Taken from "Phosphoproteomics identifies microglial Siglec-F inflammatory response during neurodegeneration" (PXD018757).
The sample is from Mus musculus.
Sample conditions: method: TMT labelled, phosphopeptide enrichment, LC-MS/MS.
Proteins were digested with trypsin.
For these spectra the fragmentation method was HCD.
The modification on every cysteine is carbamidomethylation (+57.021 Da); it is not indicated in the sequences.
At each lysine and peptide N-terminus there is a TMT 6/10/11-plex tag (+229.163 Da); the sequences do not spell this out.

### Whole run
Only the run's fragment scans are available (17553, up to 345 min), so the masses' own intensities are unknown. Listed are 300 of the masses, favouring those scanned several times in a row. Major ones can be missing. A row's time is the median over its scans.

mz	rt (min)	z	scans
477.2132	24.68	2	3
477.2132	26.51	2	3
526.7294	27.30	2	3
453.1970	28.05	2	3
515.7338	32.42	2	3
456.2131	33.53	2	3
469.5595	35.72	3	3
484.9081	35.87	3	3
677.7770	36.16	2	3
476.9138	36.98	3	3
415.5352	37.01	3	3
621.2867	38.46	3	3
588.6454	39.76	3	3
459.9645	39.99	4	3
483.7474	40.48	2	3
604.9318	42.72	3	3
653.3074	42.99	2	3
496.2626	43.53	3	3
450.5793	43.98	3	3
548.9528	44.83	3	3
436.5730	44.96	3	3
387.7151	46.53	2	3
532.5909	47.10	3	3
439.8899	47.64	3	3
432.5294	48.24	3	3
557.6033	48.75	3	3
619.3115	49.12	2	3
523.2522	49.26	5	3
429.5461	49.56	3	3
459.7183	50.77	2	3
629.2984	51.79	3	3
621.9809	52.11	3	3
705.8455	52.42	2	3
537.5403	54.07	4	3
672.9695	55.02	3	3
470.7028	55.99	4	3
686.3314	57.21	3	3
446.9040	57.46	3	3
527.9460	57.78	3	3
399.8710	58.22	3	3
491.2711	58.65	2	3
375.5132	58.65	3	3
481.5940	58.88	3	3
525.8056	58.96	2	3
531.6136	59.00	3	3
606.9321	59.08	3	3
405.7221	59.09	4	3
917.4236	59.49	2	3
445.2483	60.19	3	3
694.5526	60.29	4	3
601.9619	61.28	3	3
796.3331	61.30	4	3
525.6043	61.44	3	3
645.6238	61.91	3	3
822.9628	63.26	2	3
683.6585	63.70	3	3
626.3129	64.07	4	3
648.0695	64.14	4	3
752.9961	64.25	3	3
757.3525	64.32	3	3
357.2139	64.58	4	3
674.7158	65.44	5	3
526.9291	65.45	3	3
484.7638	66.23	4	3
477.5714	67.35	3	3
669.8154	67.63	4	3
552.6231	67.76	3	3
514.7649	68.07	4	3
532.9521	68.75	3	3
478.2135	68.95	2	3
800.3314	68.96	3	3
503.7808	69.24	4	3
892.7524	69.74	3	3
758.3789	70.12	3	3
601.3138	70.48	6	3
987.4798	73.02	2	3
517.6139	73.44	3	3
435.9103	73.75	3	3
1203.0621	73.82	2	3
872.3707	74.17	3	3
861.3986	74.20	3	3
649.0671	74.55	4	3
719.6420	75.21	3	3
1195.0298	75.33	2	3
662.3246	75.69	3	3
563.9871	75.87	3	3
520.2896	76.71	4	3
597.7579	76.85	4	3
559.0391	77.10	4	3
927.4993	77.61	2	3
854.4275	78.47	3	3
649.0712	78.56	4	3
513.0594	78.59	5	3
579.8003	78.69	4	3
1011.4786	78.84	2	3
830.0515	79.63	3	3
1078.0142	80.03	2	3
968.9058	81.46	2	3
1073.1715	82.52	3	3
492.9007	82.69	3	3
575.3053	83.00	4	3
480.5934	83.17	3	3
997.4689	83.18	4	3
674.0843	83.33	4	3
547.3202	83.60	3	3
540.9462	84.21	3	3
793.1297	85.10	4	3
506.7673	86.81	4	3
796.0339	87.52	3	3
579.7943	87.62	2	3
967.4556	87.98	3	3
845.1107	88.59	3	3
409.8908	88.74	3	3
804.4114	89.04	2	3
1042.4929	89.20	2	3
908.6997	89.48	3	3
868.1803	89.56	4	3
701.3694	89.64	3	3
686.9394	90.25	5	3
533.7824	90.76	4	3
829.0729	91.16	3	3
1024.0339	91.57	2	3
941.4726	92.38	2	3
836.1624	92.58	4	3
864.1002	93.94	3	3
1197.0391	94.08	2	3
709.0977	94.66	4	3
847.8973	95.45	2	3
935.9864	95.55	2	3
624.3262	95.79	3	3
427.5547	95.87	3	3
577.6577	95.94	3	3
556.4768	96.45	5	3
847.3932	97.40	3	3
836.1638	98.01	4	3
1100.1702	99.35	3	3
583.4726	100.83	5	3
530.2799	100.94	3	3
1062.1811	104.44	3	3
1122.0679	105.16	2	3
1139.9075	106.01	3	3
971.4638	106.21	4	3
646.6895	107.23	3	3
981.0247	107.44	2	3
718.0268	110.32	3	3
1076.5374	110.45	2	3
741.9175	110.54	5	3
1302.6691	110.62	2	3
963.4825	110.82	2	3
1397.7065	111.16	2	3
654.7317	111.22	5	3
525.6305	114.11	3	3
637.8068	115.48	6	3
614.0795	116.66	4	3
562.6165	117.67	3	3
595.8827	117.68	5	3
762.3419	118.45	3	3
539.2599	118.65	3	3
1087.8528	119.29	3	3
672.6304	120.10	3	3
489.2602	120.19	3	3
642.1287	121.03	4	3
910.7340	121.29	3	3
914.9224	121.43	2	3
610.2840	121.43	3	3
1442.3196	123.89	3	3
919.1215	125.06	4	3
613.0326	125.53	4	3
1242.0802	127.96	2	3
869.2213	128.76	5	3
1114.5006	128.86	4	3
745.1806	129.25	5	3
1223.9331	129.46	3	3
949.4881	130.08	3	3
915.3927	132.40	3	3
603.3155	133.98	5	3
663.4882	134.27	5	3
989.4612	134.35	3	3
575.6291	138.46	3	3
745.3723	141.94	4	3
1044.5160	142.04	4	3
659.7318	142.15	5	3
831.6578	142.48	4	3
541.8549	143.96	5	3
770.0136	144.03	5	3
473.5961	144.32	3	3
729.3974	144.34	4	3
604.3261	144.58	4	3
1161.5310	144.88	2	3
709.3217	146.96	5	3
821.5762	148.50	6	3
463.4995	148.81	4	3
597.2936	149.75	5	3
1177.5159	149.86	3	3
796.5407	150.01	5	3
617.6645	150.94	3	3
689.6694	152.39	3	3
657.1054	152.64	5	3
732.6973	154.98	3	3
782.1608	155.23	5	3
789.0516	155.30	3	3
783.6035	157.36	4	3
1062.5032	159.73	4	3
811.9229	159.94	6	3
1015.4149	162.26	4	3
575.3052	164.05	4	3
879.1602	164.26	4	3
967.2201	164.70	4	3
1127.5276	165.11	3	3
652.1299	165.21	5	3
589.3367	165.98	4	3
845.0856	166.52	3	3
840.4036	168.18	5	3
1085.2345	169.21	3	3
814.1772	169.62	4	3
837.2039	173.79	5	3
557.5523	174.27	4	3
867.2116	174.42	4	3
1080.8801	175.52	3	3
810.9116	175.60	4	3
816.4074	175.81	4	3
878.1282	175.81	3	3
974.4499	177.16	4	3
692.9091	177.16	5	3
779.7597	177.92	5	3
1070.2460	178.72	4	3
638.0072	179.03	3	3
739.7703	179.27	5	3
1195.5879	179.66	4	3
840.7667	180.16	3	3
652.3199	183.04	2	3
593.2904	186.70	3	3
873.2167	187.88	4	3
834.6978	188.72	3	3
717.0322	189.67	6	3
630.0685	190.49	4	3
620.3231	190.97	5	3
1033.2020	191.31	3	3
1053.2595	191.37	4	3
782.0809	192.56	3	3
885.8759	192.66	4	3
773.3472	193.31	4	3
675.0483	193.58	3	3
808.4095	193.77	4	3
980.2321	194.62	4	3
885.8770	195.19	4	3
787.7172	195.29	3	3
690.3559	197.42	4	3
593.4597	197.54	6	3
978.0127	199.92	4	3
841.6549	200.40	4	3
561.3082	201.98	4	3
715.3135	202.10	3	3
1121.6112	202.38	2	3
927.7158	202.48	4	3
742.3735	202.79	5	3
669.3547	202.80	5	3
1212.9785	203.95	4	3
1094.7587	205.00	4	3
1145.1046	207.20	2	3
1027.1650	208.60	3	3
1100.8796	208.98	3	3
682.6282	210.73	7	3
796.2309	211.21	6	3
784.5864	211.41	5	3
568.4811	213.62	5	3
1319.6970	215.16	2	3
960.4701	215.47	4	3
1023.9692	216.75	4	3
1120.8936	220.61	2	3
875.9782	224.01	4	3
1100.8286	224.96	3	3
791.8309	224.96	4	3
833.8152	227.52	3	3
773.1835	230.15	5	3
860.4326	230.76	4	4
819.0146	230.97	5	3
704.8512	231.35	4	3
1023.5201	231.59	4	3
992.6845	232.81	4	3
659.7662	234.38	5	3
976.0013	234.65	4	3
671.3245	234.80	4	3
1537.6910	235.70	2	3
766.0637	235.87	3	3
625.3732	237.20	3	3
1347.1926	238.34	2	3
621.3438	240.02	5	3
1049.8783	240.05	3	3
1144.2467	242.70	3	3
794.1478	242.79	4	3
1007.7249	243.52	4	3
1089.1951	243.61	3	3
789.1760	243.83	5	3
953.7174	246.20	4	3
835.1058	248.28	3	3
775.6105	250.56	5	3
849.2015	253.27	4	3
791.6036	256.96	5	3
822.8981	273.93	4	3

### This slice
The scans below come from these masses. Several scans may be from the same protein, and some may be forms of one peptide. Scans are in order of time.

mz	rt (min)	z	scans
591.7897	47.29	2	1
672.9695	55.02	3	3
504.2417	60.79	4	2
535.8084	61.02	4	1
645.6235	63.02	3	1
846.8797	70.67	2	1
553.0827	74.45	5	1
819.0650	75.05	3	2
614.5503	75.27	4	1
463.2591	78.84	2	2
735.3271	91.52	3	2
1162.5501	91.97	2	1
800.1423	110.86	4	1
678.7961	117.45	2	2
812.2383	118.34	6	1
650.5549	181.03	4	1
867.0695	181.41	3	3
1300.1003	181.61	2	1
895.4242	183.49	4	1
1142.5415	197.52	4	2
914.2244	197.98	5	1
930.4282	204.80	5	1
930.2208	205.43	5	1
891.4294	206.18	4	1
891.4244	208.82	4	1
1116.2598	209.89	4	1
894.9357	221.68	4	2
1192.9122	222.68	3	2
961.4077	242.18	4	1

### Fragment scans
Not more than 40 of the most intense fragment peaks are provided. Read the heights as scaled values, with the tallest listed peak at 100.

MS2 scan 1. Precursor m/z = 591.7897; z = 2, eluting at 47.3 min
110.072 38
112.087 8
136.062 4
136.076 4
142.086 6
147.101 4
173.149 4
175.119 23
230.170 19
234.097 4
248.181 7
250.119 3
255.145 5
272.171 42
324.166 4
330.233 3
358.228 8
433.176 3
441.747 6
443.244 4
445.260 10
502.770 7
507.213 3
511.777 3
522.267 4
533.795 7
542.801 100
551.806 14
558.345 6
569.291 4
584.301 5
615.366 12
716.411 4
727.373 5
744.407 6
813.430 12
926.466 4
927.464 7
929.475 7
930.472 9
Ions assigned: y1 +R (175.119); y2 +P (272.171); b1 +Q (358.228); b2 +S (445.260); b3 +L (558.345); b4 +G (615.366); b5 +E (744.407); y2-NH3 (255.145); b6-H3PO4 (813.430); a1 (330.233); a5 (716.411); p-H3PO4²⁺ (542.801); immonium R-NH3 (112.087); whole tag (230.170)
First choice: QSLGES[Phospho]PR
Confidence: 99%

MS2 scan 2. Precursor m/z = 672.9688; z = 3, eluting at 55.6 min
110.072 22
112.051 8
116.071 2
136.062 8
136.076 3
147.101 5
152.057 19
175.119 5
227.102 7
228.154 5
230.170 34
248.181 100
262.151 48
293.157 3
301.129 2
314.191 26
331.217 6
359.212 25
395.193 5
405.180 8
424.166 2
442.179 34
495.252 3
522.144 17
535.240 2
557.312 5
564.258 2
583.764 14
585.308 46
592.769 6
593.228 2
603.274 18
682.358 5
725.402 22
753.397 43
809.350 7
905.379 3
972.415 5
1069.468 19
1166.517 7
Ions assigned: y1 +R (175.119); y2 +S (262.151); y5 +PED (603.274); b1 +E (359.212); b3 +PE (585.308); b4 +P (682.358); b5 +A (753.397); y7-H3PO4 (809.350); y7-H3PO4²⁺ (405.180); y8-H3PO4 (972.415); y9-H3PO4 (1069.468); y9-H3PO4²⁺ (535.240); y10-H3PO4 (1166.517); y10-H3PO4²⁺ (583.764); a1 (331.217); a3 (557.312); a5 (725.402); PE internal (227.102); YH internal (301.129); PEPA internal (395.193); immonium H (110.072); immonium Y (136.076); whole tag (230.170)
First choice: EPEPAPPYHS[Phospho]PEDSR
Confidence: 99%

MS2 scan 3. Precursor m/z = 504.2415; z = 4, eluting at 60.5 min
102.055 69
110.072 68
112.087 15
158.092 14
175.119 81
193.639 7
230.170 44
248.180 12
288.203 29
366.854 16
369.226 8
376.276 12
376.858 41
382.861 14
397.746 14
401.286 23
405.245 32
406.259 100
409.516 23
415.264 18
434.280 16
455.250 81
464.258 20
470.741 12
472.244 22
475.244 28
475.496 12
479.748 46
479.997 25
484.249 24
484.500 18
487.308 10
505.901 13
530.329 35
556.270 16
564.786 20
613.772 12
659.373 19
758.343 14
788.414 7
Ions assigned: y1 +R (175.119); y2 +L (288.203); y3 +L (401.286); y4 +E (530.329); y5 +E (659.373); y6 +E (788.414); b1²⁺ +R (193.639); b8²⁺ (613.772); b8³⁺ (409.516); y1-NH3 (158.092); b8-H3PO4²⁺ (564.786); b11-H3PO4²⁺ (758.343); p-H3PO4⁴⁺ (479.748); immonium E (102.055); immonium R-NH3 (112.087); whole tag (230.170); p-H3PO4⁴⁺ iso1 (479.997)
First choice: RS[Phospho]SGREEDEEELLR
Confidence: 50%
Other possibilities: RSS[Phospho]GREEDEEELLR - 45%
The peaks do not settle the modification site.

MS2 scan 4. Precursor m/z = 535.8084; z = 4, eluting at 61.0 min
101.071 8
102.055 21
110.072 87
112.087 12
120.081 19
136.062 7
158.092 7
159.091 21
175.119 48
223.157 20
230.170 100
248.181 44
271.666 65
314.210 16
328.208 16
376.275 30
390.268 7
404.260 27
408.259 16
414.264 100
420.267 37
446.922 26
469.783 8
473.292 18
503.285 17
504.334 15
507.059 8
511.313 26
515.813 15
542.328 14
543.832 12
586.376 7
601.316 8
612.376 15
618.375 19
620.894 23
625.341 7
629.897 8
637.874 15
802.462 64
Ions assigned: y1 +K (376.275); y2 +Q (504.334); y3 +N (618.375); y5 +PS (802.462); y7²⁺ +KD (637.874); b7³⁺ (446.922); b3-H3PO4 (542.328); b3-H3PO4²⁺ (271.666); b4-H3PO4²⁺ (328.208); b7-H3PO4²⁺ (620.894); p-H3PO4⁴⁺ (511.313); IKD internal (586.376); immonium Q (101.071); immonium R-NH3 (112.087); whole tag (230.170)
First choice: RSS[Phospho]IIKDPSNQK
Confidence: 75%
Other possibilities: RS[Phospho]SIIKDPSNQK - 20%
The peaks do not settle the modification site.

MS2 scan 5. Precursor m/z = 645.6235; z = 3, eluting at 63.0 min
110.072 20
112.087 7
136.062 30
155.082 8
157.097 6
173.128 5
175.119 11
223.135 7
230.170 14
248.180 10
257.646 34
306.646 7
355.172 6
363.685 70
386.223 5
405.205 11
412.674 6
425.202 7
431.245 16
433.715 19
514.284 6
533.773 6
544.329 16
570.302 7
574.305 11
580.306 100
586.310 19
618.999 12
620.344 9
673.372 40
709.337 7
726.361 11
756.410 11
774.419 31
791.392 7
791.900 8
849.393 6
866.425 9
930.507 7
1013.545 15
Ions assigned: y1 +R (175.119); y4²⁺ +GRG (223.135); y7²⁺ +PDS[Phospho] (412.674); b2 +NS (431.245); b3 +L (544.329); b4 +E (673.372); b5 +T (774.419); b7 +VG (930.507); y5-H3PO4 (514.284); y5-H3PO4²⁺ (257.646); y7-H3PO4 (726.361); y7-H3PO4²⁺ (363.685); b5-H2O (756.410); b8-H3PO4 (1013.545); VG internal (157.097); immonium R-NH3 (112.087); whole tag (230.170)
First choice: NSLETVGT[Phospho]PDS[Phospho]GRGR
Confidence: 99%

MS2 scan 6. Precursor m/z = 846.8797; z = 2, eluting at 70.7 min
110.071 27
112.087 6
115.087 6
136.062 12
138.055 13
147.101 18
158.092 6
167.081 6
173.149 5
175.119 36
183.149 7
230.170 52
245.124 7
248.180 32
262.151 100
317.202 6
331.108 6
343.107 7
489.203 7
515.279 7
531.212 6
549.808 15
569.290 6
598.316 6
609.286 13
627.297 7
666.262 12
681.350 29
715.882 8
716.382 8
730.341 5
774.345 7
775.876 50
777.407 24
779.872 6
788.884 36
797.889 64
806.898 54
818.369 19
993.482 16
Ions assigned: y1 +R (175.119); y2 +S (262.151); y7 (777.407); y9 +TD (993.482); b1 +S (317.202); y1-NH3 (158.092); y2-NH3 (245.124); b6-H3PO4 (818.369); p-H3PO4²⁺ (797.889); immonium R-NH3 (112.087); whole tag (230.170)
First choice: STS[Phospho]DTDLVTSDSR
Confidence: 60%
Other possibilities: ST[Phospho]SDTDLVTSDSR - 30%; none of these - 10%
The peaks do not settle the modification site.

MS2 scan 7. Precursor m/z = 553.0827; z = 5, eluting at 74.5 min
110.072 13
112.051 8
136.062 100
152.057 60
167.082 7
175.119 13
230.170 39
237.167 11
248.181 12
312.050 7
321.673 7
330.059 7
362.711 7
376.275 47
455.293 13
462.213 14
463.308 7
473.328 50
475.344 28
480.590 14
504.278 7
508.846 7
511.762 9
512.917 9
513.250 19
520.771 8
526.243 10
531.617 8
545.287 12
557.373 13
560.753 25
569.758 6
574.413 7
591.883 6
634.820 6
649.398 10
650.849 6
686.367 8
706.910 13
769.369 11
Ions assigned: y1 +K (376.275); y2 +P (473.328); y2²⁺ (237.167); y5²⁺ +SKV (508.846); y6²⁺ +P (557.373); b6²⁺ (462.213); b7²⁺ +Q (526.243); b8²⁺ +S (569.758); y7-H3PO4²⁺ (591.883); y8-H3PO4²⁺ (649.398); y9-H3PO4²⁺ (706.910); b2-H3PO4 (455.293); b8-H3PO4²⁺ (520.771); b8-H2O²⁺ (560.753); b10-H3PO4²⁺ (634.820); whole tag (230.170)
First choice: RS[Phospho]PSADQSLDDS[Phospho]PSKVPK
Confidence: 90%
Other possibilities: RSPS[Phospho]ADQSLDDS[Phospho]PSKVPK - 5%
The peaks do not settle the modification site.

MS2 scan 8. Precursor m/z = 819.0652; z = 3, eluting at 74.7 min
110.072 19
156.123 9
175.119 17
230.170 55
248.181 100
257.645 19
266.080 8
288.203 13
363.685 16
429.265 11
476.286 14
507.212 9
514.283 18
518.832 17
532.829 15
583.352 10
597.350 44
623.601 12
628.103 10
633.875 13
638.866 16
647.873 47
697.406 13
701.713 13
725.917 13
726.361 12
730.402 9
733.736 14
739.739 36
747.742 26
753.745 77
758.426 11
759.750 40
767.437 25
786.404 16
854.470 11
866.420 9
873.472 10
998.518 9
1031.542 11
Ions assigned: y1 +R (175.119); b4²⁺ (476.286); b5²⁺ +L (532.829); b6²⁺ +E (597.350); b7²⁺ +T (647.873); b8²⁺ +V (697.406); b9²⁺ +G (725.917); y5-H3PO4 (514.283); y5-H3PO4²⁺ (257.645); y7-H3PO4 (726.361); y7-H3PO4²⁺ (363.685); b7-H2O²⁺ (638.866); b10-H3PO4²⁺ (767.437); b12-H3PO4²⁺ (873.472); p-H3PO4³⁺ (786.404); whole tag (230.170)
First choice: YKNSLETVGT[Phospho]PDS[Phospho]GRGR
Confidence: 98%

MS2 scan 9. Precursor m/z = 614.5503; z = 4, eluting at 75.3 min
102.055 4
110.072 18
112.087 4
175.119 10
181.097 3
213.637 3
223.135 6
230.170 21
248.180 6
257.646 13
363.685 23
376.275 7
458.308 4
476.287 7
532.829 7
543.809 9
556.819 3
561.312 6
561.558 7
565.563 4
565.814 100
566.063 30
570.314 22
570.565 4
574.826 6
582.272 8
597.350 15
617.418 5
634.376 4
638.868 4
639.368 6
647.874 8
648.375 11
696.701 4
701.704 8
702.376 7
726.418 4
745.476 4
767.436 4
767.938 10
The same neutral mass as scan 8, at another charge. Recurring here: scan 8's b4²⁺, b5²⁺, b6²⁺, b7²⁺ and y1.
Ions assigned: y1 +R (175.119); y4²⁺ +GRG (223.135); b4²⁺ (476.287); b5²⁺ +L (532.829); b6²⁺ +E (597.350); b7²⁺ +T (647.874); y5-H3PO4²⁺ (257.646); y7-H3PO4²⁺ (363.685); b7-H2O²⁺ (638.868); b10-H3PO4²⁺ (767.436); immonium E (102.055); immonium R-NH3 (112.087); whole tag (230.170); b7-H2O²⁺ iso1 (639.368); b7²⁺ iso1 (648.375)
First choice: YKNSLETVGT[Phospho]PDS[Phospho]GRGR
Confidence: 85%
Other possibilities: YKNSLET[Phospho]VGTPDS[Phospho]GRGR - 15%
The peaks do not settle the modification site.

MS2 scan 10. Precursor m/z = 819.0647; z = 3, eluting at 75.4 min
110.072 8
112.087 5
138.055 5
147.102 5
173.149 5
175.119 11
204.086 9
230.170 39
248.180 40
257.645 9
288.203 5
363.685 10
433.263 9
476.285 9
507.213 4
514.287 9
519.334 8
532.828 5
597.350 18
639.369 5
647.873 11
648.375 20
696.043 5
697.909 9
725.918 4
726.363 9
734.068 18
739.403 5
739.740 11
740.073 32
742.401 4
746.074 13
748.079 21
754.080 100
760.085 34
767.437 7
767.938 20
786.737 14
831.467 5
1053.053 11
Same neutral mass as scan 9, in a different charge state and at about the same time. Shared peaks include scan 9's b4²⁺, b5²⁺, b6²⁺, b7²⁺ and y1.
Ions assigned: y1 +R (175.119); b4²⁺ (476.285); b5²⁺ +L (532.828); b6²⁺ +E (597.350); b7²⁺ +T (647.873); b9²⁺ +VG (725.918); y5-H3PO4 (514.287); y5-H3PO4²⁺ (257.645); y7-H3PO4 (726.363); y7-H3PO4²⁺ (363.685); b10-H3PO4²⁺ (767.437); immonium R-NH3 (112.087); whole tag (230.170)
First choice: YKNSLETVGT[Phospho]PDS[Phospho]GRGR
Confidence: 98%

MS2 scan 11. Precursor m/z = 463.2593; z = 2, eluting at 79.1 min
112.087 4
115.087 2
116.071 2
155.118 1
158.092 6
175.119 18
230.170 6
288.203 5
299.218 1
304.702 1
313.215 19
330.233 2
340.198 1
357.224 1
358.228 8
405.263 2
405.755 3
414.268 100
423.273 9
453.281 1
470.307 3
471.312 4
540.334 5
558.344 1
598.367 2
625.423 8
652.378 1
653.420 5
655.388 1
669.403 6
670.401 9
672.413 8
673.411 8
Ions assigned: no assignments
First choice: no confident match

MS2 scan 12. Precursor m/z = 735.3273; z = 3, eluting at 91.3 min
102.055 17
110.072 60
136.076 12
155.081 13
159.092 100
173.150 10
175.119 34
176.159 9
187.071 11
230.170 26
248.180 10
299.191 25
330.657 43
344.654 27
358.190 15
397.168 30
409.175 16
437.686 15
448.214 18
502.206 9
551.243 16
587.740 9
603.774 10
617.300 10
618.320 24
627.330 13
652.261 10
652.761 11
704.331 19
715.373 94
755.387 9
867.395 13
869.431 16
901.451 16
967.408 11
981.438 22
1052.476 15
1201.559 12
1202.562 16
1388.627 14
Ions assigned: y1 +R (175.119); y4 +SGE (448.214); y6 +GI (618.320); y7 +P (715.373); y7²⁺ (358.190); y8 +W (901.451); y12 (1201.559); b1 +S[Phospho] (397.168); b3 +PG (551.243); b4²⁺ +H (344.654); b5²⁺ +E (409.175); b6²⁺ +G (437.686); b7²⁺ +E (502.206); b10²⁺ +GGG (587.740); b11²⁺ +E (652.261); PG internal (155.081); EG internal (187.071); immonium E (102.055); immonium H (110.072); immonium W (159.092); whole tag (230.170); b11²⁺ iso1 (652.761); y12 iso1 (1202.562)
First choice: S[Phospho]PGHEGEGGGEWPGISGER
Confidence: 99%

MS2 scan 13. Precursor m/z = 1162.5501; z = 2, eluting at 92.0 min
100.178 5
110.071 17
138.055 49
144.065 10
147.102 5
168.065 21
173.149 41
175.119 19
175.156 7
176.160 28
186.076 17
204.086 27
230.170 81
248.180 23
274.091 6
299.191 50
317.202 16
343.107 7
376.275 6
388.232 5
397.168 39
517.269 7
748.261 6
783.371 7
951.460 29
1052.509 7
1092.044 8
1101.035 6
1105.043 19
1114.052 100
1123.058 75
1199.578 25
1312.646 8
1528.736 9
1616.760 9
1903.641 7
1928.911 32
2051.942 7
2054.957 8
Ions assigned: y1 +R (175.119); y3 +NV (388.232); y4 +E (517.269); y6 +HE (783.371); y8 +PA (951.460); y9 +T (1052.509); y10 +F (1199.578); y11 +I (1312.646); y13 +SE (1528.736); b1 +S[Phospho] (397.168); immonium H (110.071); whole tag (230.170)
First choice: S[Phospho]PTNSSEIFTPAHEENVR
Confidence: 90%

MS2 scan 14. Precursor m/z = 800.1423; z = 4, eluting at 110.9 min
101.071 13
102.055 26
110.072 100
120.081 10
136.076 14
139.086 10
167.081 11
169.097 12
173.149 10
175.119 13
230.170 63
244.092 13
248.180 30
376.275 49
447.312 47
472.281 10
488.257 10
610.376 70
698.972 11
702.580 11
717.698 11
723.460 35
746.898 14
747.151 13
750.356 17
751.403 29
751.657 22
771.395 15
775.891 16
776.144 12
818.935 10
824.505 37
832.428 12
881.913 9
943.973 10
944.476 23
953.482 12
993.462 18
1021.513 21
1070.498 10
Ions assigned: y1 +K (376.275); y2 +A (447.312); y3 +Y (610.376); y4 +I (723.460); y5 +T (824.505); y6-H2O²⁺ (472.281); b13-H3PO4²⁺ (775.891); b14-H3PO4²⁺ (832.428); immonium E (102.055); immonium H (110.072); immonium Y (136.076); whole tag (230.170)
First choice: TS[Phospho]SESIYSRPGSSIPGS[Phospho]PGHTIYAK
Confidence: 30%
Other possibilities: TSS[Phospho]ESIYSRPGSSIPGS[Phospho]PGHTIYAK - 25%; TSSES[Phospho]IYSRPGSSIPGS[Phospho]PGHTIYAK - 10%; T[Phospho]SSESIYSRPGSSIPGS[Phospho]PGHTIYAK - 10%; none of these - 25%
The peaks do not settle the modification site.

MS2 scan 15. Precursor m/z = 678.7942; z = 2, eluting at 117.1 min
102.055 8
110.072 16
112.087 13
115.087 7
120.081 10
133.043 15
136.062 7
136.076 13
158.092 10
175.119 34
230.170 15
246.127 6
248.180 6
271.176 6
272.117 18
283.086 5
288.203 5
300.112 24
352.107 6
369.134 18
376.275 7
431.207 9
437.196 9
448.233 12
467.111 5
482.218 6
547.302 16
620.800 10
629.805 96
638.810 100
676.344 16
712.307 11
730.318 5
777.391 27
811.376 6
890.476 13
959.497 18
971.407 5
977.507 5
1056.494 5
Ions assigned: y1 +R (175.119); y3 +LC (448.233); y4 +V (547.302); y1-NH3 (158.092); y3-NH3 (431.207); b4-H3PO4 (712.307); b5-H3PO4 (811.376); p-H3PO4²⁺ (629.805); immonium R-NH3 (112.087); immonium C(cam) (133.043); whole tag (230.170)
First choice: M[Oxidation]VS[Phospho]S[Phospho]VLCR
Confidence: 75%
Other possibilities: M[Oxidation]VS[Phospho]S[Phospho]VCLR - 15%
Two adjacent residues could be the other way round.

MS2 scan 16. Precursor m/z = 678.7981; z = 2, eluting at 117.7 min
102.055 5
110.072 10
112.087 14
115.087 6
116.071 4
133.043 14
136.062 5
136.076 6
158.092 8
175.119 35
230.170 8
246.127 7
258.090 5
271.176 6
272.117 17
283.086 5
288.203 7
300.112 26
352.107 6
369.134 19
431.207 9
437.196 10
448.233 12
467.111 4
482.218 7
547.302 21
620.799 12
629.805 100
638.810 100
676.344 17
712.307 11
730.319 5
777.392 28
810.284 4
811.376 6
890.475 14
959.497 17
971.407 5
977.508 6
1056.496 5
Ions assigned: y1 +R (175.119); y3 +LC (448.233); y4 +V (547.302); b4 (810.284); y1-NH3 (158.092); y3-NH3 (431.207); b4-H3PO4 (712.307); b5-H3PO4 (811.376); p-H3PO4²⁺ (629.805); immonium R-NH3 (112.087); immonium C(cam) (133.043); whole tag (230.170)
First choice: M[Oxidation]VS[Phospho]S[Phospho]VLCR
Confidence: 75%
Other possibilities: M[Oxidation]VS[Phospho]S[Phospho]VCLR - 10%
Two adjacent residues could be the other way round.

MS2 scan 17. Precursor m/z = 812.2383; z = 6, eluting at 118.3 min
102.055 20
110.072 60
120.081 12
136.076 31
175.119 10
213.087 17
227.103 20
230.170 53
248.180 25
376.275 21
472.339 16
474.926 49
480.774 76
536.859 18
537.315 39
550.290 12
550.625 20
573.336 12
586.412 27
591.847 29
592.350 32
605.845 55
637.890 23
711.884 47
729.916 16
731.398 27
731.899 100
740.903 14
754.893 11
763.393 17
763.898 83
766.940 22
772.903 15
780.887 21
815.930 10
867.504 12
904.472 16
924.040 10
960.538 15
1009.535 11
Ions assigned: y1 +K (376.275); y3 +PL (586.412); y4²⁺ +K (472.339); y5²⁺ +E (536.859); y7²⁺ +SD (637.890); b4 (960.538); b4²⁺ (480.774); b5²⁺ +L (537.315); b6²⁺ +H (605.845); b8²⁺ +PD (711.884); b8³⁺ (474.926); b10³⁺ +PE (550.290); y9-H3PO4²⁺ (729.916); y12-H3PO4²⁺ (904.472); b10-H2O²⁺ (815.930); PD internal (213.087); PE internal (227.103); immonium E (102.055); immonium H (110.072); immonium F (120.081); immonium Y (136.076); whole tag (230.170); b10³⁺ iso1 (550.625)
First choice: EKEDLHPDPEVQS[Phospho]AKDETFGEYS[Phospho]DSDEKPLK
Confidence: 45%
Other possibilities: EKEDLHPDPEVQSAKDET[Phospho]FGEYS[Phospho]DSDEKPLK - 20%; EKEDLHPDPEVQS[Phospho]AKDETFGEYSDS[Phospho]DEKPLK - 5%; none of these - 30%
The peaks do not settle the modification site.

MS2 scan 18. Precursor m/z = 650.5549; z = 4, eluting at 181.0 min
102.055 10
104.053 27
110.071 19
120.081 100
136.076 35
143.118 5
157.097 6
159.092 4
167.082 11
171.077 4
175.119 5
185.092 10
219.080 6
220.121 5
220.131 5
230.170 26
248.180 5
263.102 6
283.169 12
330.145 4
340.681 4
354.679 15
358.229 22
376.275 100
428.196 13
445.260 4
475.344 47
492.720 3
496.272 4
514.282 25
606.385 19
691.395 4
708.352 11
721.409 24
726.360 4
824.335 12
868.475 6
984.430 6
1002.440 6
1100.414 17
Ions assigned: y1 +K (376.275); y2 +V (475.344); y3 +M (606.385); y4 +D (721.409); y5 +F (868.475); b2 +GA (358.229); b3 +S (445.260); b6 +S[Phospho]PD (824.335); b8 +M[Oxidation]E (1100.414); b4-H3PO4 (514.282); b6-H3PO4 (726.360); b8-H3PO4 (1002.440); PS-CO internal (157.097); PS-H2O internal (167.082); PS internal (185.092); FD internal (263.102); immonium E (102.055); immonium M (104.053); immonium F (120.081); immonium Y (136.076); whole tag (230.170)
First choice: GASS[Phospho]PDM[Oxidation]EPSYGGGLFDMVK
Confidence: 99%

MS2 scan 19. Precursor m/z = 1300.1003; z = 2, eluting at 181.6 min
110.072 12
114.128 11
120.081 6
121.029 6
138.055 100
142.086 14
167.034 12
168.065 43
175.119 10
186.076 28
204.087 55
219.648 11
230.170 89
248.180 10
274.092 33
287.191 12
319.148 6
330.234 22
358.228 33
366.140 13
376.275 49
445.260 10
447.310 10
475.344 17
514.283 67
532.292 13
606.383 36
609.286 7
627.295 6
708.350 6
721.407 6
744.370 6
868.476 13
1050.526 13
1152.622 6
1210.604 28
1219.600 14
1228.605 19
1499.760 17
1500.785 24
Same neutral mass as scan 18, at another charge. A modification may sit on another residue here, which would move the fragments between the two sites. Shared peaks include that scan's b2, b3, y1, y2, y3, y4 and y5.
Ions assigned: y1 +K (376.275); y2 +V (475.344); y3 +M (606.383); y4 +D (721.407); y5 +F (868.476); y9 (1152.622); b1 +G (287.191); b2 +A (358.228); b3 +S (445.260); b4 +S (532.292); b6 +PD (744.370); b4-H2O (514.283); a2 (330.234); immonium F (120.081); whole tag (230.170)
First choice: GASSPDM[Oxidation]EPS[Phospho]YGGGLFDMVK
Confidence: 65%
Other possibilities: GASSPDM[Oxidation]EPSY[Phospho]GGGLFDMVK - 25%; GASS[Phospho]PDM[Oxidation]EPSYGGGLFDMVK - 5%
The peaks do not settle the modification site.

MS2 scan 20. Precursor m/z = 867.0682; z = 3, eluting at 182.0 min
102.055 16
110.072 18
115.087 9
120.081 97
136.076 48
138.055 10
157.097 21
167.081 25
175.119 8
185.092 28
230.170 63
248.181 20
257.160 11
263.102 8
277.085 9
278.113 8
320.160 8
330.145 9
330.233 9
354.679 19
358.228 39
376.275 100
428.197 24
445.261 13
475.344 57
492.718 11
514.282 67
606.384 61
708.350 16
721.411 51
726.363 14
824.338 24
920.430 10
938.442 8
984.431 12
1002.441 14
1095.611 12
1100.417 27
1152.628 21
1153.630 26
Same neutral mass as scan 18, at another charge. Shared peaks include scan 18's b2, b3, b6, b8, y1, y2, y3 and y4.
Ions assigned: y1 +K (376.275); y2 +V (475.344); y3 +M (606.384); y4 +D (721.411); y8 (1095.611); y9 +G (1152.628); b2 +GA (358.228); b3 +S (445.261); b6 +S[Phospho]PD (824.338); b8 +M[Oxidation]E (1100.417); b4-H3PO4 (514.282); b6-H3PO4 (726.363); b8-H3PO4 (1002.441); a2 (330.233); PS-CO internal (157.097); PS-H2O internal (167.081); PS internal (185.092); FD internal (263.102); M[Oxidation]E internal (277.085); YGG internal (278.113); immonium E (102.055); immonium F (120.081); immonium Y (136.076); whole tag (230.170); y9 iso1 (1153.630)
First choice: GASS[Phospho]PDM[Oxidation]EPSYGGGLFDMVK
Confidence: 99%

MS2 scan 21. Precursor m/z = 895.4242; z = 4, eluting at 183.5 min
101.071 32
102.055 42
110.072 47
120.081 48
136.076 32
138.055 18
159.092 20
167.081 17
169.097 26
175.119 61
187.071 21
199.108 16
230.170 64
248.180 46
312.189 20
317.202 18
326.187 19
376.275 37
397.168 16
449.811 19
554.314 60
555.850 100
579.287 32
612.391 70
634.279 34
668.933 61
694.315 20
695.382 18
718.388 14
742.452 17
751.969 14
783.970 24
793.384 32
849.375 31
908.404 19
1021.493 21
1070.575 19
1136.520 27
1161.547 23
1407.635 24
Ions assigned: y1 +R (175.119); y5 (579.287); y6 +D (694.315); y7 +V (793.384); y8 +D (908.404); y9 +L (1021.493); y10 +D (1136.520); y13 +GDV (1407.635); b4²⁺ (449.811); b6²⁺ +PD (555.850); b7²⁺ +L (612.391); b8²⁺ +L (668.933); b9²⁺ +M[Oxidation] (742.452); b10-H3PO4²⁺ (783.970); AD internal (187.071); TP internal (199.108); PIT internal (312.189); immonium Q (101.071); immonium F (120.081); whole tag (230.170)
First choice: KPITPDLLM[Oxidation]T[Phospho]PS[Phospho]DQGDVDLDVDFAADR
Confidence: 98%

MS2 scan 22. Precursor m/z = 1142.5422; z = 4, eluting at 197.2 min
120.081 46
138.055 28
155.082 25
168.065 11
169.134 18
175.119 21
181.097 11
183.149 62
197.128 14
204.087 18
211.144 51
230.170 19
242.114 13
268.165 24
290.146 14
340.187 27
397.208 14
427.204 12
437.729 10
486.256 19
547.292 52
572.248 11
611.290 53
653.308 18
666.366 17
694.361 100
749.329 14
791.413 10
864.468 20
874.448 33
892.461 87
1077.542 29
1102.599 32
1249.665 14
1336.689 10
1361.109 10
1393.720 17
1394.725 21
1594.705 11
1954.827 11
Ions assigned: y1 +R (175.119); y2 +D (290.146); y3 +H (427.204); y5 +PS (611.290); b3 +TSE (547.292); b4 +F (694.361); b5 +P (791.413); b6 +T (892.461); b8 +PL (1102.599); b9 +F (1249.665); b10 +S (1336.689); b11 +G (1393.720); b6-H2O (874.448); a4 (666.366); a6 (864.468); GP internal (155.082); PV-CO internal (169.134); PL-CO internal (183.149); PV internal (197.128); PL internal (211.144); SGP internal (242.114); GPL internal (268.165); PLE internal (340.187); GPLE internal (397.208); PVACGS internal (572.248); immonium F (120.081); whole tag (230.170); b11 iso1 (1394.725)
First choice: TSEFPTPLFSGPLEPVACGSVISEGSPLTEQEESS[Phospho]PSHDR
Confidence: 35%
Other possibilities: TSEFPTPLFSGPLEPVACGSVISEGS[Phospho]PLTEQEESSPSHDR - 20%; TSEFPTPLFSGPLEPVACGS[Phospho]VISEGSPLTEQEESSPSHDR - 15%; TSEFPTPLFSGPLEPVACGSVISEGSPLTEQEES[Phospho]SPSHDR - 10%; none of these - 20%
The peaks do not settle the modification site.

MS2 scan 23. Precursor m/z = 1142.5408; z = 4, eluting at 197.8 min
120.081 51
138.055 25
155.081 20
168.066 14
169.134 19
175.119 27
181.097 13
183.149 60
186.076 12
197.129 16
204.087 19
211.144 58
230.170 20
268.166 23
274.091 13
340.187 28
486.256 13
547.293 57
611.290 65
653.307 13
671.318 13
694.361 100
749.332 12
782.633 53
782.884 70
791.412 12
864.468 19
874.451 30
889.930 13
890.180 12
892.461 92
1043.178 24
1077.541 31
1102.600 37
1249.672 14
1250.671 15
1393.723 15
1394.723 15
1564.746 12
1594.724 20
Ions assigned: y1 +R (175.119); y5 (611.290); b3 +TSE (547.293); b4 +F (694.361); b5 +P (791.412); b6 +T (892.461); b8 +PL (1102.600); b9 +F (1249.672); b11 +SG (1393.723); b6-H2O (874.451); a6 (864.468); GP internal (155.081); PV-CO internal (169.134); PL-CO internal (183.149); PV internal (197.129); PL internal (211.144); GPL internal (268.166); PLE internal (340.187); immonium F (120.081); whole tag (230.170); b9 iso1 (1250.671); b11 iso1 (1394.723)
First choice: TSEFPTPLFSGPLEPVACGSVISEGSPLTEQEESS[Phospho]PSHDR
Confidence: 40%
Other possibilities: TSEFPTPLFSGPLEPVACGSVISEGSPLTEQEES[Phospho]SPSHDR - 10%; TSEFPTPLFSGPLEPVACGSVISEGS[Phospho]PLTEQEESSPSHDR - 5%; none of these - 45%
The peaks do not settle the modification site.

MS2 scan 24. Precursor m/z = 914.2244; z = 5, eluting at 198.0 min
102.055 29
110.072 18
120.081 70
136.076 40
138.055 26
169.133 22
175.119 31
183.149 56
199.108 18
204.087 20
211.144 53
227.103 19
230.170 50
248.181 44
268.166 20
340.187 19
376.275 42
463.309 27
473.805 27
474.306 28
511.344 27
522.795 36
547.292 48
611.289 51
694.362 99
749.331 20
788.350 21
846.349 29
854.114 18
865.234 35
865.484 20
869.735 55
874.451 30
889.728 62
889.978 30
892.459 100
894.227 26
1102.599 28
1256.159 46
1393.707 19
Ions assigned: y1 +R (175.119); y5 (611.289); y14²⁺ (846.349); b3 +TSE (547.292); b4 +F (694.362); b6 +PT (892.459); b8 +PL (1102.599); b6-H2O (874.451); GPL internal (268.166); PLE internal (340.187); immonium E (102.055); immonium H (110.072); immonium F (120.081); whole tag (230.170)
First choice: TSEFPTPLFSGPLEPVACGSVISEGSPLTEQEESS[Phospho]PSHDR
Confidence: 45%
Other possibilities: TSEFPTPLFSGPLEPVACGSVISEGSPLTEQEES[Phospho]SPSHDR - 10%; none of these - 45%
The peaks do not settle the modification site.

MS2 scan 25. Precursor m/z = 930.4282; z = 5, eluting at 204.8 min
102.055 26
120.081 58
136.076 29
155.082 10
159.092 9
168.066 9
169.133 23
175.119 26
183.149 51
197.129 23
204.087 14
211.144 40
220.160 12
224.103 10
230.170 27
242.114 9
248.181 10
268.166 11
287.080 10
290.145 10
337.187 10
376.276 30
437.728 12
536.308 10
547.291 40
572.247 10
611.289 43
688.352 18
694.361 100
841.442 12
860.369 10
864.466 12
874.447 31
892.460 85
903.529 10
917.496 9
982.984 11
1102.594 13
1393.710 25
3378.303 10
Ions assigned: y1 +R (175.119); y2 +D (290.145); y5 +PSH (611.289); b3 +TSE (547.291); b4 +F (694.361); b6 +PT (892.460); b8 +PL (1102.594); b11 +FSG (1393.710); b6-H2O (874.447); a6 (864.466); GP internal (155.082); PV-CO internal (169.133); PL-CO internal (183.149); PV internal (197.129); PL internal (211.144); SGP-H2O internal (224.103); SGP internal (242.114); GPL internal (268.166); PLEPV internal (536.308); PVACGS internal (572.247); immonium E (102.055); immonium F (120.081); whole tag (230.170)
First choice: TSEFPTPLFSGPLEPVACGSVISEGS[Phospho]PLTEQEESS[Phospho]PSHDR at M+1
Confidence: 20%
Other possibilities: TSEFPTPLFSGPLEPVACGSVIS[Phospho]EGSPLTEQEESS[Phospho]PSHDR at M+1 - 5%; TSEFPTPLFSGPLEPVACGS[Phospho]VISEGSPLTEQEESS[Phospho]PSHDR at M+1 - 5%; TSEFPTPLFSGPLEPVACGSVISEGSPLTEQEES[Phospho]S[Phospho]PSHDR at M+1 - 5%; none of these - 65%
The peaks do not settle the modification site.

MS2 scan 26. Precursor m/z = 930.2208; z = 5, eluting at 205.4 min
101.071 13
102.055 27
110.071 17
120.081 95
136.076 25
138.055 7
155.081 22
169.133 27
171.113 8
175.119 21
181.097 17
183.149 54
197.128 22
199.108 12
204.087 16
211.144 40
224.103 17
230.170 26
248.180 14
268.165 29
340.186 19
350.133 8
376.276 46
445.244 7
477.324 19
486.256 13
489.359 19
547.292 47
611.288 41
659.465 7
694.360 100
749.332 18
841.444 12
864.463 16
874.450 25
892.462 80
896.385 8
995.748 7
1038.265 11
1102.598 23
Ions assigned: y1 +R (175.119); y5 (611.288); b3 +TSE (547.292); b4 +F (694.360); b6 +PT (892.462); b8 +PL (1102.598); y8-H3PO4 (896.385); b6-H2O (874.450); a6 (864.463); GP internal (155.081); PV-CO internal (169.133); VA internal (171.113); PT-H2O internal (181.097); PL-CO internal (183.149); PV internal (197.128); PT internal (199.108); PL internal (211.144); GPL internal (268.165); PLE internal (340.186); PLFS internal (445.244); immonium Q (101.071); immonium E (102.055); immonium H (110.071); immonium F (120.081); whole tag (230.170)
First choice: TSEFPTPLFSGPLEPVACGSVISEGS[Phospho]PLTEQEESS[Phospho]PSHDR
Confidence: 20%
Other possibilities: TSEFPTPLFS[Phospho]GPLEPVACGSVISEGSPLTEQEESS[Phospho]PSHDR - 10%; TSEFPTPLFSGPLEPVACGSVIS[Phospho]EGSPLTEQEESS[Phospho]PSHDR - 5%; TSEFPTPLFSGPLEPVACGS[Phospho]VISEGSPLTEQEESS[Phospho]PSHDR - 5%; none of these - 60%
The peaks do not settle the modification site.

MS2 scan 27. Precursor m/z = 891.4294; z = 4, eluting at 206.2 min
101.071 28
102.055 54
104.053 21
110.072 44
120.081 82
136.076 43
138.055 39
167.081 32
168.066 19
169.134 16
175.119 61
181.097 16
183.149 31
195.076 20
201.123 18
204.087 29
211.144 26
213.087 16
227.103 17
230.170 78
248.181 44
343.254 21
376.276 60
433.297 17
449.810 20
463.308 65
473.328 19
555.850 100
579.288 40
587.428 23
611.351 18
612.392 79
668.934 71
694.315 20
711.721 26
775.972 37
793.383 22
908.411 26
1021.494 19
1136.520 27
Against scan 21, this peptide measures about 15.98 Da lighter. Shared peaks include that scan's b8²⁺, y1, y5, y6, y7, y8, y9 and y10.
Ions assigned: y1 +R (175.119); y3²⁺ +AD (181.097); y5 +FA (579.288); y6 +D (694.315); y7 +V (793.383); y8 +D (908.411); y9 +L (1021.494); y10 +D (1136.520); b1 +K (587.428); b4²⁺ +PIT (449.810); b6²⁺ +PD (555.850); b7²⁺ +L (612.392); b8²⁺ +L (668.934); b10-H3PO4²⁺ (775.972); PI-CO internal (183.149); PI internal (211.144); PD internal (213.087); immonium Q (101.071); immonium M (104.053); immonium F (120.081); whole tag (230.170)
First choice: KPITPDLLMT[Phospho]PS[Phospho]DQGDVDLDVDFAADR
Confidence: 99%

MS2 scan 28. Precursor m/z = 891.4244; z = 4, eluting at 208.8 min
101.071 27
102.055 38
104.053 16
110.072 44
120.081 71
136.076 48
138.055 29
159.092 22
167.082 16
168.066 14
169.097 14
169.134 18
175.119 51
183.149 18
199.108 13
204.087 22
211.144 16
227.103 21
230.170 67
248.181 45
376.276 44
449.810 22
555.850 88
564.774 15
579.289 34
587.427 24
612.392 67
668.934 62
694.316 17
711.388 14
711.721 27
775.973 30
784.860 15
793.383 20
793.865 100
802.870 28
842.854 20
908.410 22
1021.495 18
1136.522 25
The same precursor as scan 27, but 3 min later. Shared peaks include scan 27's b8²⁺, y1, y5, y6, y7, y8, y9 and y10.
Ions assigned: y1 +R (175.119); y5 (579.289); y6 +D (694.316); y7 +V (793.383); y8 +D (908.410); y9 +L (1021.495); y10 +D (1136.522); b1 +K (587.427); b4²⁺ +PIT (449.810); b6²⁺ +PD (555.850); b7²⁺ +L (612.392); b8²⁺ +L (668.934); b10-H3PO4²⁺ (775.973); PI-CO internal (183.149); TP internal (199.108); PI internal (211.144); immonium Q (101.071); immonium M (104.053); immonium F (120.081); whole tag (230.170)
First choice: KPITPDLLMT[Phospho]PS[Phospho]DQGDVDLDVDFAADR
Confidence: 99%

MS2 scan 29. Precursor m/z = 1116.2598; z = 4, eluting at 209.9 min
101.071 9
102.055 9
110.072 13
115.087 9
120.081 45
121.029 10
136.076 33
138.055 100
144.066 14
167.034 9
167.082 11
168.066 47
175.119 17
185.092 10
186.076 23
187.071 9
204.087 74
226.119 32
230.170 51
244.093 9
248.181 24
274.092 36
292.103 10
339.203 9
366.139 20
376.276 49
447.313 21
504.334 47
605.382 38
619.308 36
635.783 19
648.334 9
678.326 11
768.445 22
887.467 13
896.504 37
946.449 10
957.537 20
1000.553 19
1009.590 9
Ions assigned: y1 +K (376.276); y2 +A (447.313); y3 +G (504.334); y4 +T (605.382); y5 +Y (768.445); y7 +GA (896.504); y8 +I (1009.590); b3 +NM[Oxidation]Q (619.308); b6 +PTE (946.449); GEG internal (244.093); immonium Q (101.071); immonium E (102.055); immonium F (120.081); immonium Y (136.076); whole tag (230.170)
First choice: NM[Oxidation]QPTES[Phospho]ADS[Phospho]LVEYGEGDQSIFNEDGSFIGAYTGAK
Confidence: 20%
Other possibilities: NM[Oxidation]QPTES[Phospho]ADSLVEYGEGDQS[Phospho]IFNEDGSFIGAYTGAK - 10%; NM[Oxidation]QPTES[Phospho]ADSLVEYGEGDQSIFNEDGS[Phospho]FIGAYTGAK - 10%; NM[Oxidation]QPTESADS[Phospho]LVEYGEGDQS[Phospho]IFNEDGSFIGAYTGAK - 10%; none of these - 50%
The peaks do not settle the modification site.

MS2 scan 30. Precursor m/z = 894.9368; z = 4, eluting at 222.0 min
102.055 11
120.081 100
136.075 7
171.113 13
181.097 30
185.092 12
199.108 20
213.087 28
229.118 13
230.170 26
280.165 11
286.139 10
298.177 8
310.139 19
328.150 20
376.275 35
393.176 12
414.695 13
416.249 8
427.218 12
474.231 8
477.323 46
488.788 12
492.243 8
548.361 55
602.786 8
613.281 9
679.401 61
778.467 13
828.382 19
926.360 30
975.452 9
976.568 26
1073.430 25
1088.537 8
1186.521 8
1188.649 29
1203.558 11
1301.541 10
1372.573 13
Ions assigned: y1 +K (376.275); y2 +T (477.323); y3 +A (548.361); y4 +M (679.401); y5 +V (778.467); y7 +PT (976.568); y7²⁺ (488.788); y9 +PD (1188.649); b1 +W (416.249); b5 (926.360); b6 +F (1073.430); b7 +I (1186.521); b8 +D (1301.541); b9 +A (1372.573); b5-H3PO4 (828.382); b6-H3PO4 (975.452); b7-H3PO4 (1088.537); b8-H3PO4 (1203.558); PT-CO internal (171.113); PT-H2O internal (181.097); SP internal (185.092); PT internal (199.108); PD internal (213.087); ID internal (229.118); PTV-H2O internal (280.165); SPT internal (286.139); PTV internal (298.177); PDP internal (310.139); PTE internal (328.150); PTEV internal (427.218); PTEVEG internal (613.281); immonium E (102.055); immonium F (120.081); whole tag (230.170)
First choice: WNS[Phospho]NDFIDAFASPTEVEGVPDPTVMATK
Confidence: 90%

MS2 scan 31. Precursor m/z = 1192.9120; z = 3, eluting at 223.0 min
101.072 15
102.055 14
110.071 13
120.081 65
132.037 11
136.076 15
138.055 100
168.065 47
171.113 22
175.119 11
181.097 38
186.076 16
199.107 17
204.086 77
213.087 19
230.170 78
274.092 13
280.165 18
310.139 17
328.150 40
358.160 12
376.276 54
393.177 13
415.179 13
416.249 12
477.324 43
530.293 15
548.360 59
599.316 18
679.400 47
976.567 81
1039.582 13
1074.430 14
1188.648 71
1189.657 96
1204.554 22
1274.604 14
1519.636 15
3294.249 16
The same neutral mass as scan 30, at another charge. The peaks in common include scan 30's b1, y1, y2, y3, y4, y7 and y9.
Ions assigned: y1 +K (376.276); y2 +T (477.324); y3 +A (548.360); y4 +M (679.400); y7 +PTV (976.567); y9 +PD (1188.648); b1 +W (416.249); b2 +N (530.293); b10 (1519.636); b3-H3PO4 (599.316); b9-H3PO4 (1274.604); PDP internal (310.139); PTE internal (328.150); EVE internal (358.160); SPTE internal (415.179); immonium E (102.055); immonium F (120.081); whole tag (230.170); y9 iso1 (1189.657)
First choice: WNS[Phospho]NDFIDAFASPTEVEGVPDPTVMATK
Confidence: 90%

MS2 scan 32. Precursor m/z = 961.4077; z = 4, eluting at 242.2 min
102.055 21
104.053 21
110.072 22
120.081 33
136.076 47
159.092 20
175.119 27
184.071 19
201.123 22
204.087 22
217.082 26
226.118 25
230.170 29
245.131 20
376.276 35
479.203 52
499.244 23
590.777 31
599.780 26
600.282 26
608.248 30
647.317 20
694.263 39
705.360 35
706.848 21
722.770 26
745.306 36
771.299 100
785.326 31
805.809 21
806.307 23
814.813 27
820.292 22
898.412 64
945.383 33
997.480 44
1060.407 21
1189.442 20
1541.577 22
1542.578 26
Ions assigned: y1 +R (175.119); y4 +GCS (479.203); y5 +E (608.248); y6 +H (745.306); y8 +EA (945.383); y9 +D (1060.407); y10 +E (1189.442); y14²⁺ (820.292); b5 (785.326); b6 +L (898.412); b7 +V (997.480); y12-H3PO4²⁺ (694.263); y13-H3PO4²⁺ (722.770); y14-H3PO4 (1541.577); y14-H3PO4²⁺ (771.299); y15-H3PO4²⁺ (814.813); SL internal (201.123); SE internal (217.082); ML internal (245.131); immonium E (102.055); immonium M (104.053); immonium H (110.072); whole tag (230.170); y14-H3PO4 iso1 (1542.578)
First choice: S[Phospho]SVSDLVNSLTSEMLMLSPGS[Phospho]EEDEAHEGCSR
Confidence: 40%
Other possibilities: SS[Phospho]VSDLVNSLTSEMLMLSPGS[Phospho]EEDEAHEGCSR - 30%; SSVS[Phospho]DLVNSLTSEMLMLSPGS[Phospho]EEDEAHEGCSR - 20%
The peaks do not settle the modification site.

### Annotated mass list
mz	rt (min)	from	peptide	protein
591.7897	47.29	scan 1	QSLGES[Phospho]PR	Ablim1
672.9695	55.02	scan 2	EPEPAPPYHS[Phospho]PEDSR	Kcnq2
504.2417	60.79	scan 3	RS[Phospho]SGREEDEEELLR (site uncertain)	Ablim1
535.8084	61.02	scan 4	RSS[Phospho]IIKDPSNQK (site uncertain)	Plcl1
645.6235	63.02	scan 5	NSLETVGT[Phospho]PDS[Phospho]GRGR	Syt7
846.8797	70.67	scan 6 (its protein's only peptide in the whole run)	STS[Phospho]DTDLVTSDSR (site uncertain)	Hecw1 (rests on one peptide)
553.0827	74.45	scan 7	RS[Phospho]PSADQSLDDS[Phospho]PSKVPK (site uncertain)	Kcnq2
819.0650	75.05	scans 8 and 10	YKNSLETVGT[Phospho]PDS[Phospho]GRGR	Syt7
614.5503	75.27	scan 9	YKNSLETVGT[Phospho]PDS[Phospho]GRGR (site uncertain)	Syt7
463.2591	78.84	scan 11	unlabelled	-
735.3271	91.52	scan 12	S[Phospho]PGHEGEGGGEWPGISGER	Lmtk3
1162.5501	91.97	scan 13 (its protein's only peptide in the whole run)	S[Phospho]PTNSSEIFTPAHEENVR	Mcrip1 (rests on one peptide)
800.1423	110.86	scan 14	TS[Phospho]SESIYSRPGSSIPGS[Phospho]PGHTIYAK (only a guess)	Ablim1, if the peptide is right
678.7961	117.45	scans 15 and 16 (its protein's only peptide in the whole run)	M[Oxidation]VS[Phospho]S[Phospho]VLCR (uncertain)	Slc25a25 (or a close relative), if the peptide is right (rests on one peptide)
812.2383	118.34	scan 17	EKEDLHPDPEVQS[Phospho]AKDETFGEYS[Phospho]DSDEKPLK (only a guess)	Chl1, if the peptide is right
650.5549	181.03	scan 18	GASS[Phospho]PDM[Oxidation]EPSYGGGLFDMVK	Dnajc6
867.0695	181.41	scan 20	GASS[Phospho]PDM[Oxidation]EPSYGGGLFDMVK	Dnajc6
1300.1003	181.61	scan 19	GASSPDM[Oxidation]EPS[Phospho]YGGGLFDMVK (site uncertain)	Dnajc6
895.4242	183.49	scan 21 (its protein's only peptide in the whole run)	KPITPDLLM[Oxidation]T[Phospho]PS[Phospho]DQGDVDLDVDFAADR	Slc6a7 (rests on one peptide)
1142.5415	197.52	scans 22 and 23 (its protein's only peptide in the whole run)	TSEFPTPLFSGPLEPVACGSVISEGSPLTEQEESS[Phospho]PSHDR (only a guess)	Srpk2, if the peptide is right (rests on one peptide)
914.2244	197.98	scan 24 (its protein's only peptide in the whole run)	TSEFPTPLFSGPLEPVACGSVISEGSPLTEQEESS[Phospho]PSHDR (only a guess)	Srpk2, if the peptide is right (rests on one peptide)
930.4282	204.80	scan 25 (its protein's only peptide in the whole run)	TSEFPTPLFSGPLEPVACGSVISEGS[Phospho]PLTEQEESS[Phospho]PSHDR at M+1 (only a guess)	Srpk2, if the peptide is right (rests on one peptide)
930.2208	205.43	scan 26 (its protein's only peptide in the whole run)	TSEFPTPLFSGPLEPVACGSVISEGS[Phospho]PLTEQEESS[Phospho]PSHDR (only a guess)	Srpk2, if the peptide is right (rests on one peptide)
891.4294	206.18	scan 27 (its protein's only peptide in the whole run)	KPITPDLLMT[Phospho]PS[Phospho]DQGDVDLDVDFAADR	Slc6a7 (rests on one peptide)
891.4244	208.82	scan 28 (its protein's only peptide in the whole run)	KPITPDLLMT[Phospho]PS[Phospho]DQGDVDLDVDFAADR	Slc6a7 (rests on one peptide)
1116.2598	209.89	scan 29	NM[Oxidation]QPTES[Phospho]ADS[Phospho]LVEYGEGDQSIFNEDGSFIGAYTGAK (only a guess)	Chl1, if the peptide is right
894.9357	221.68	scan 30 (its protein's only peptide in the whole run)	WNS[Phospho]NDFIDAFASPTEVEGVPDPTVMATK	Pitpnm1 (rests on one peptide)
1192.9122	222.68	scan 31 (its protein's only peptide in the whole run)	WNS[Phospho]NDFIDAFASPTEVEGVPDPTVMATK	Pitpnm1 (rests on one peptide)
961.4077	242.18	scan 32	S[Phospho]SVSDLVNSLTSEMLMLSPGS[Phospho]EEDEAHEGCSR (site uncertain)	Syt7

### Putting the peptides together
- Scans 1 and 3: 2 peptides of Actin-binding LIM protein 1 (Ablim1, Q8K4G5). These scans cover residues 465-472 and 669-682 of its 861 residues. Scan 14 may belong here too.
- Scans 2 and 7: 2 peptides of Potassium voltage-gated channel subfamily KQT member 2 (Kcnq2, Q9Z351). These scans cover residues 437-454 and 672-686 of its 759 residues.
- Scans 5, 8, 9, 10 and 32: 3 peptides of Synaptotagmin-7 (Syt7, Q9R0N7). These scans cover residues 49-65 and 102-133 of its 403 residues.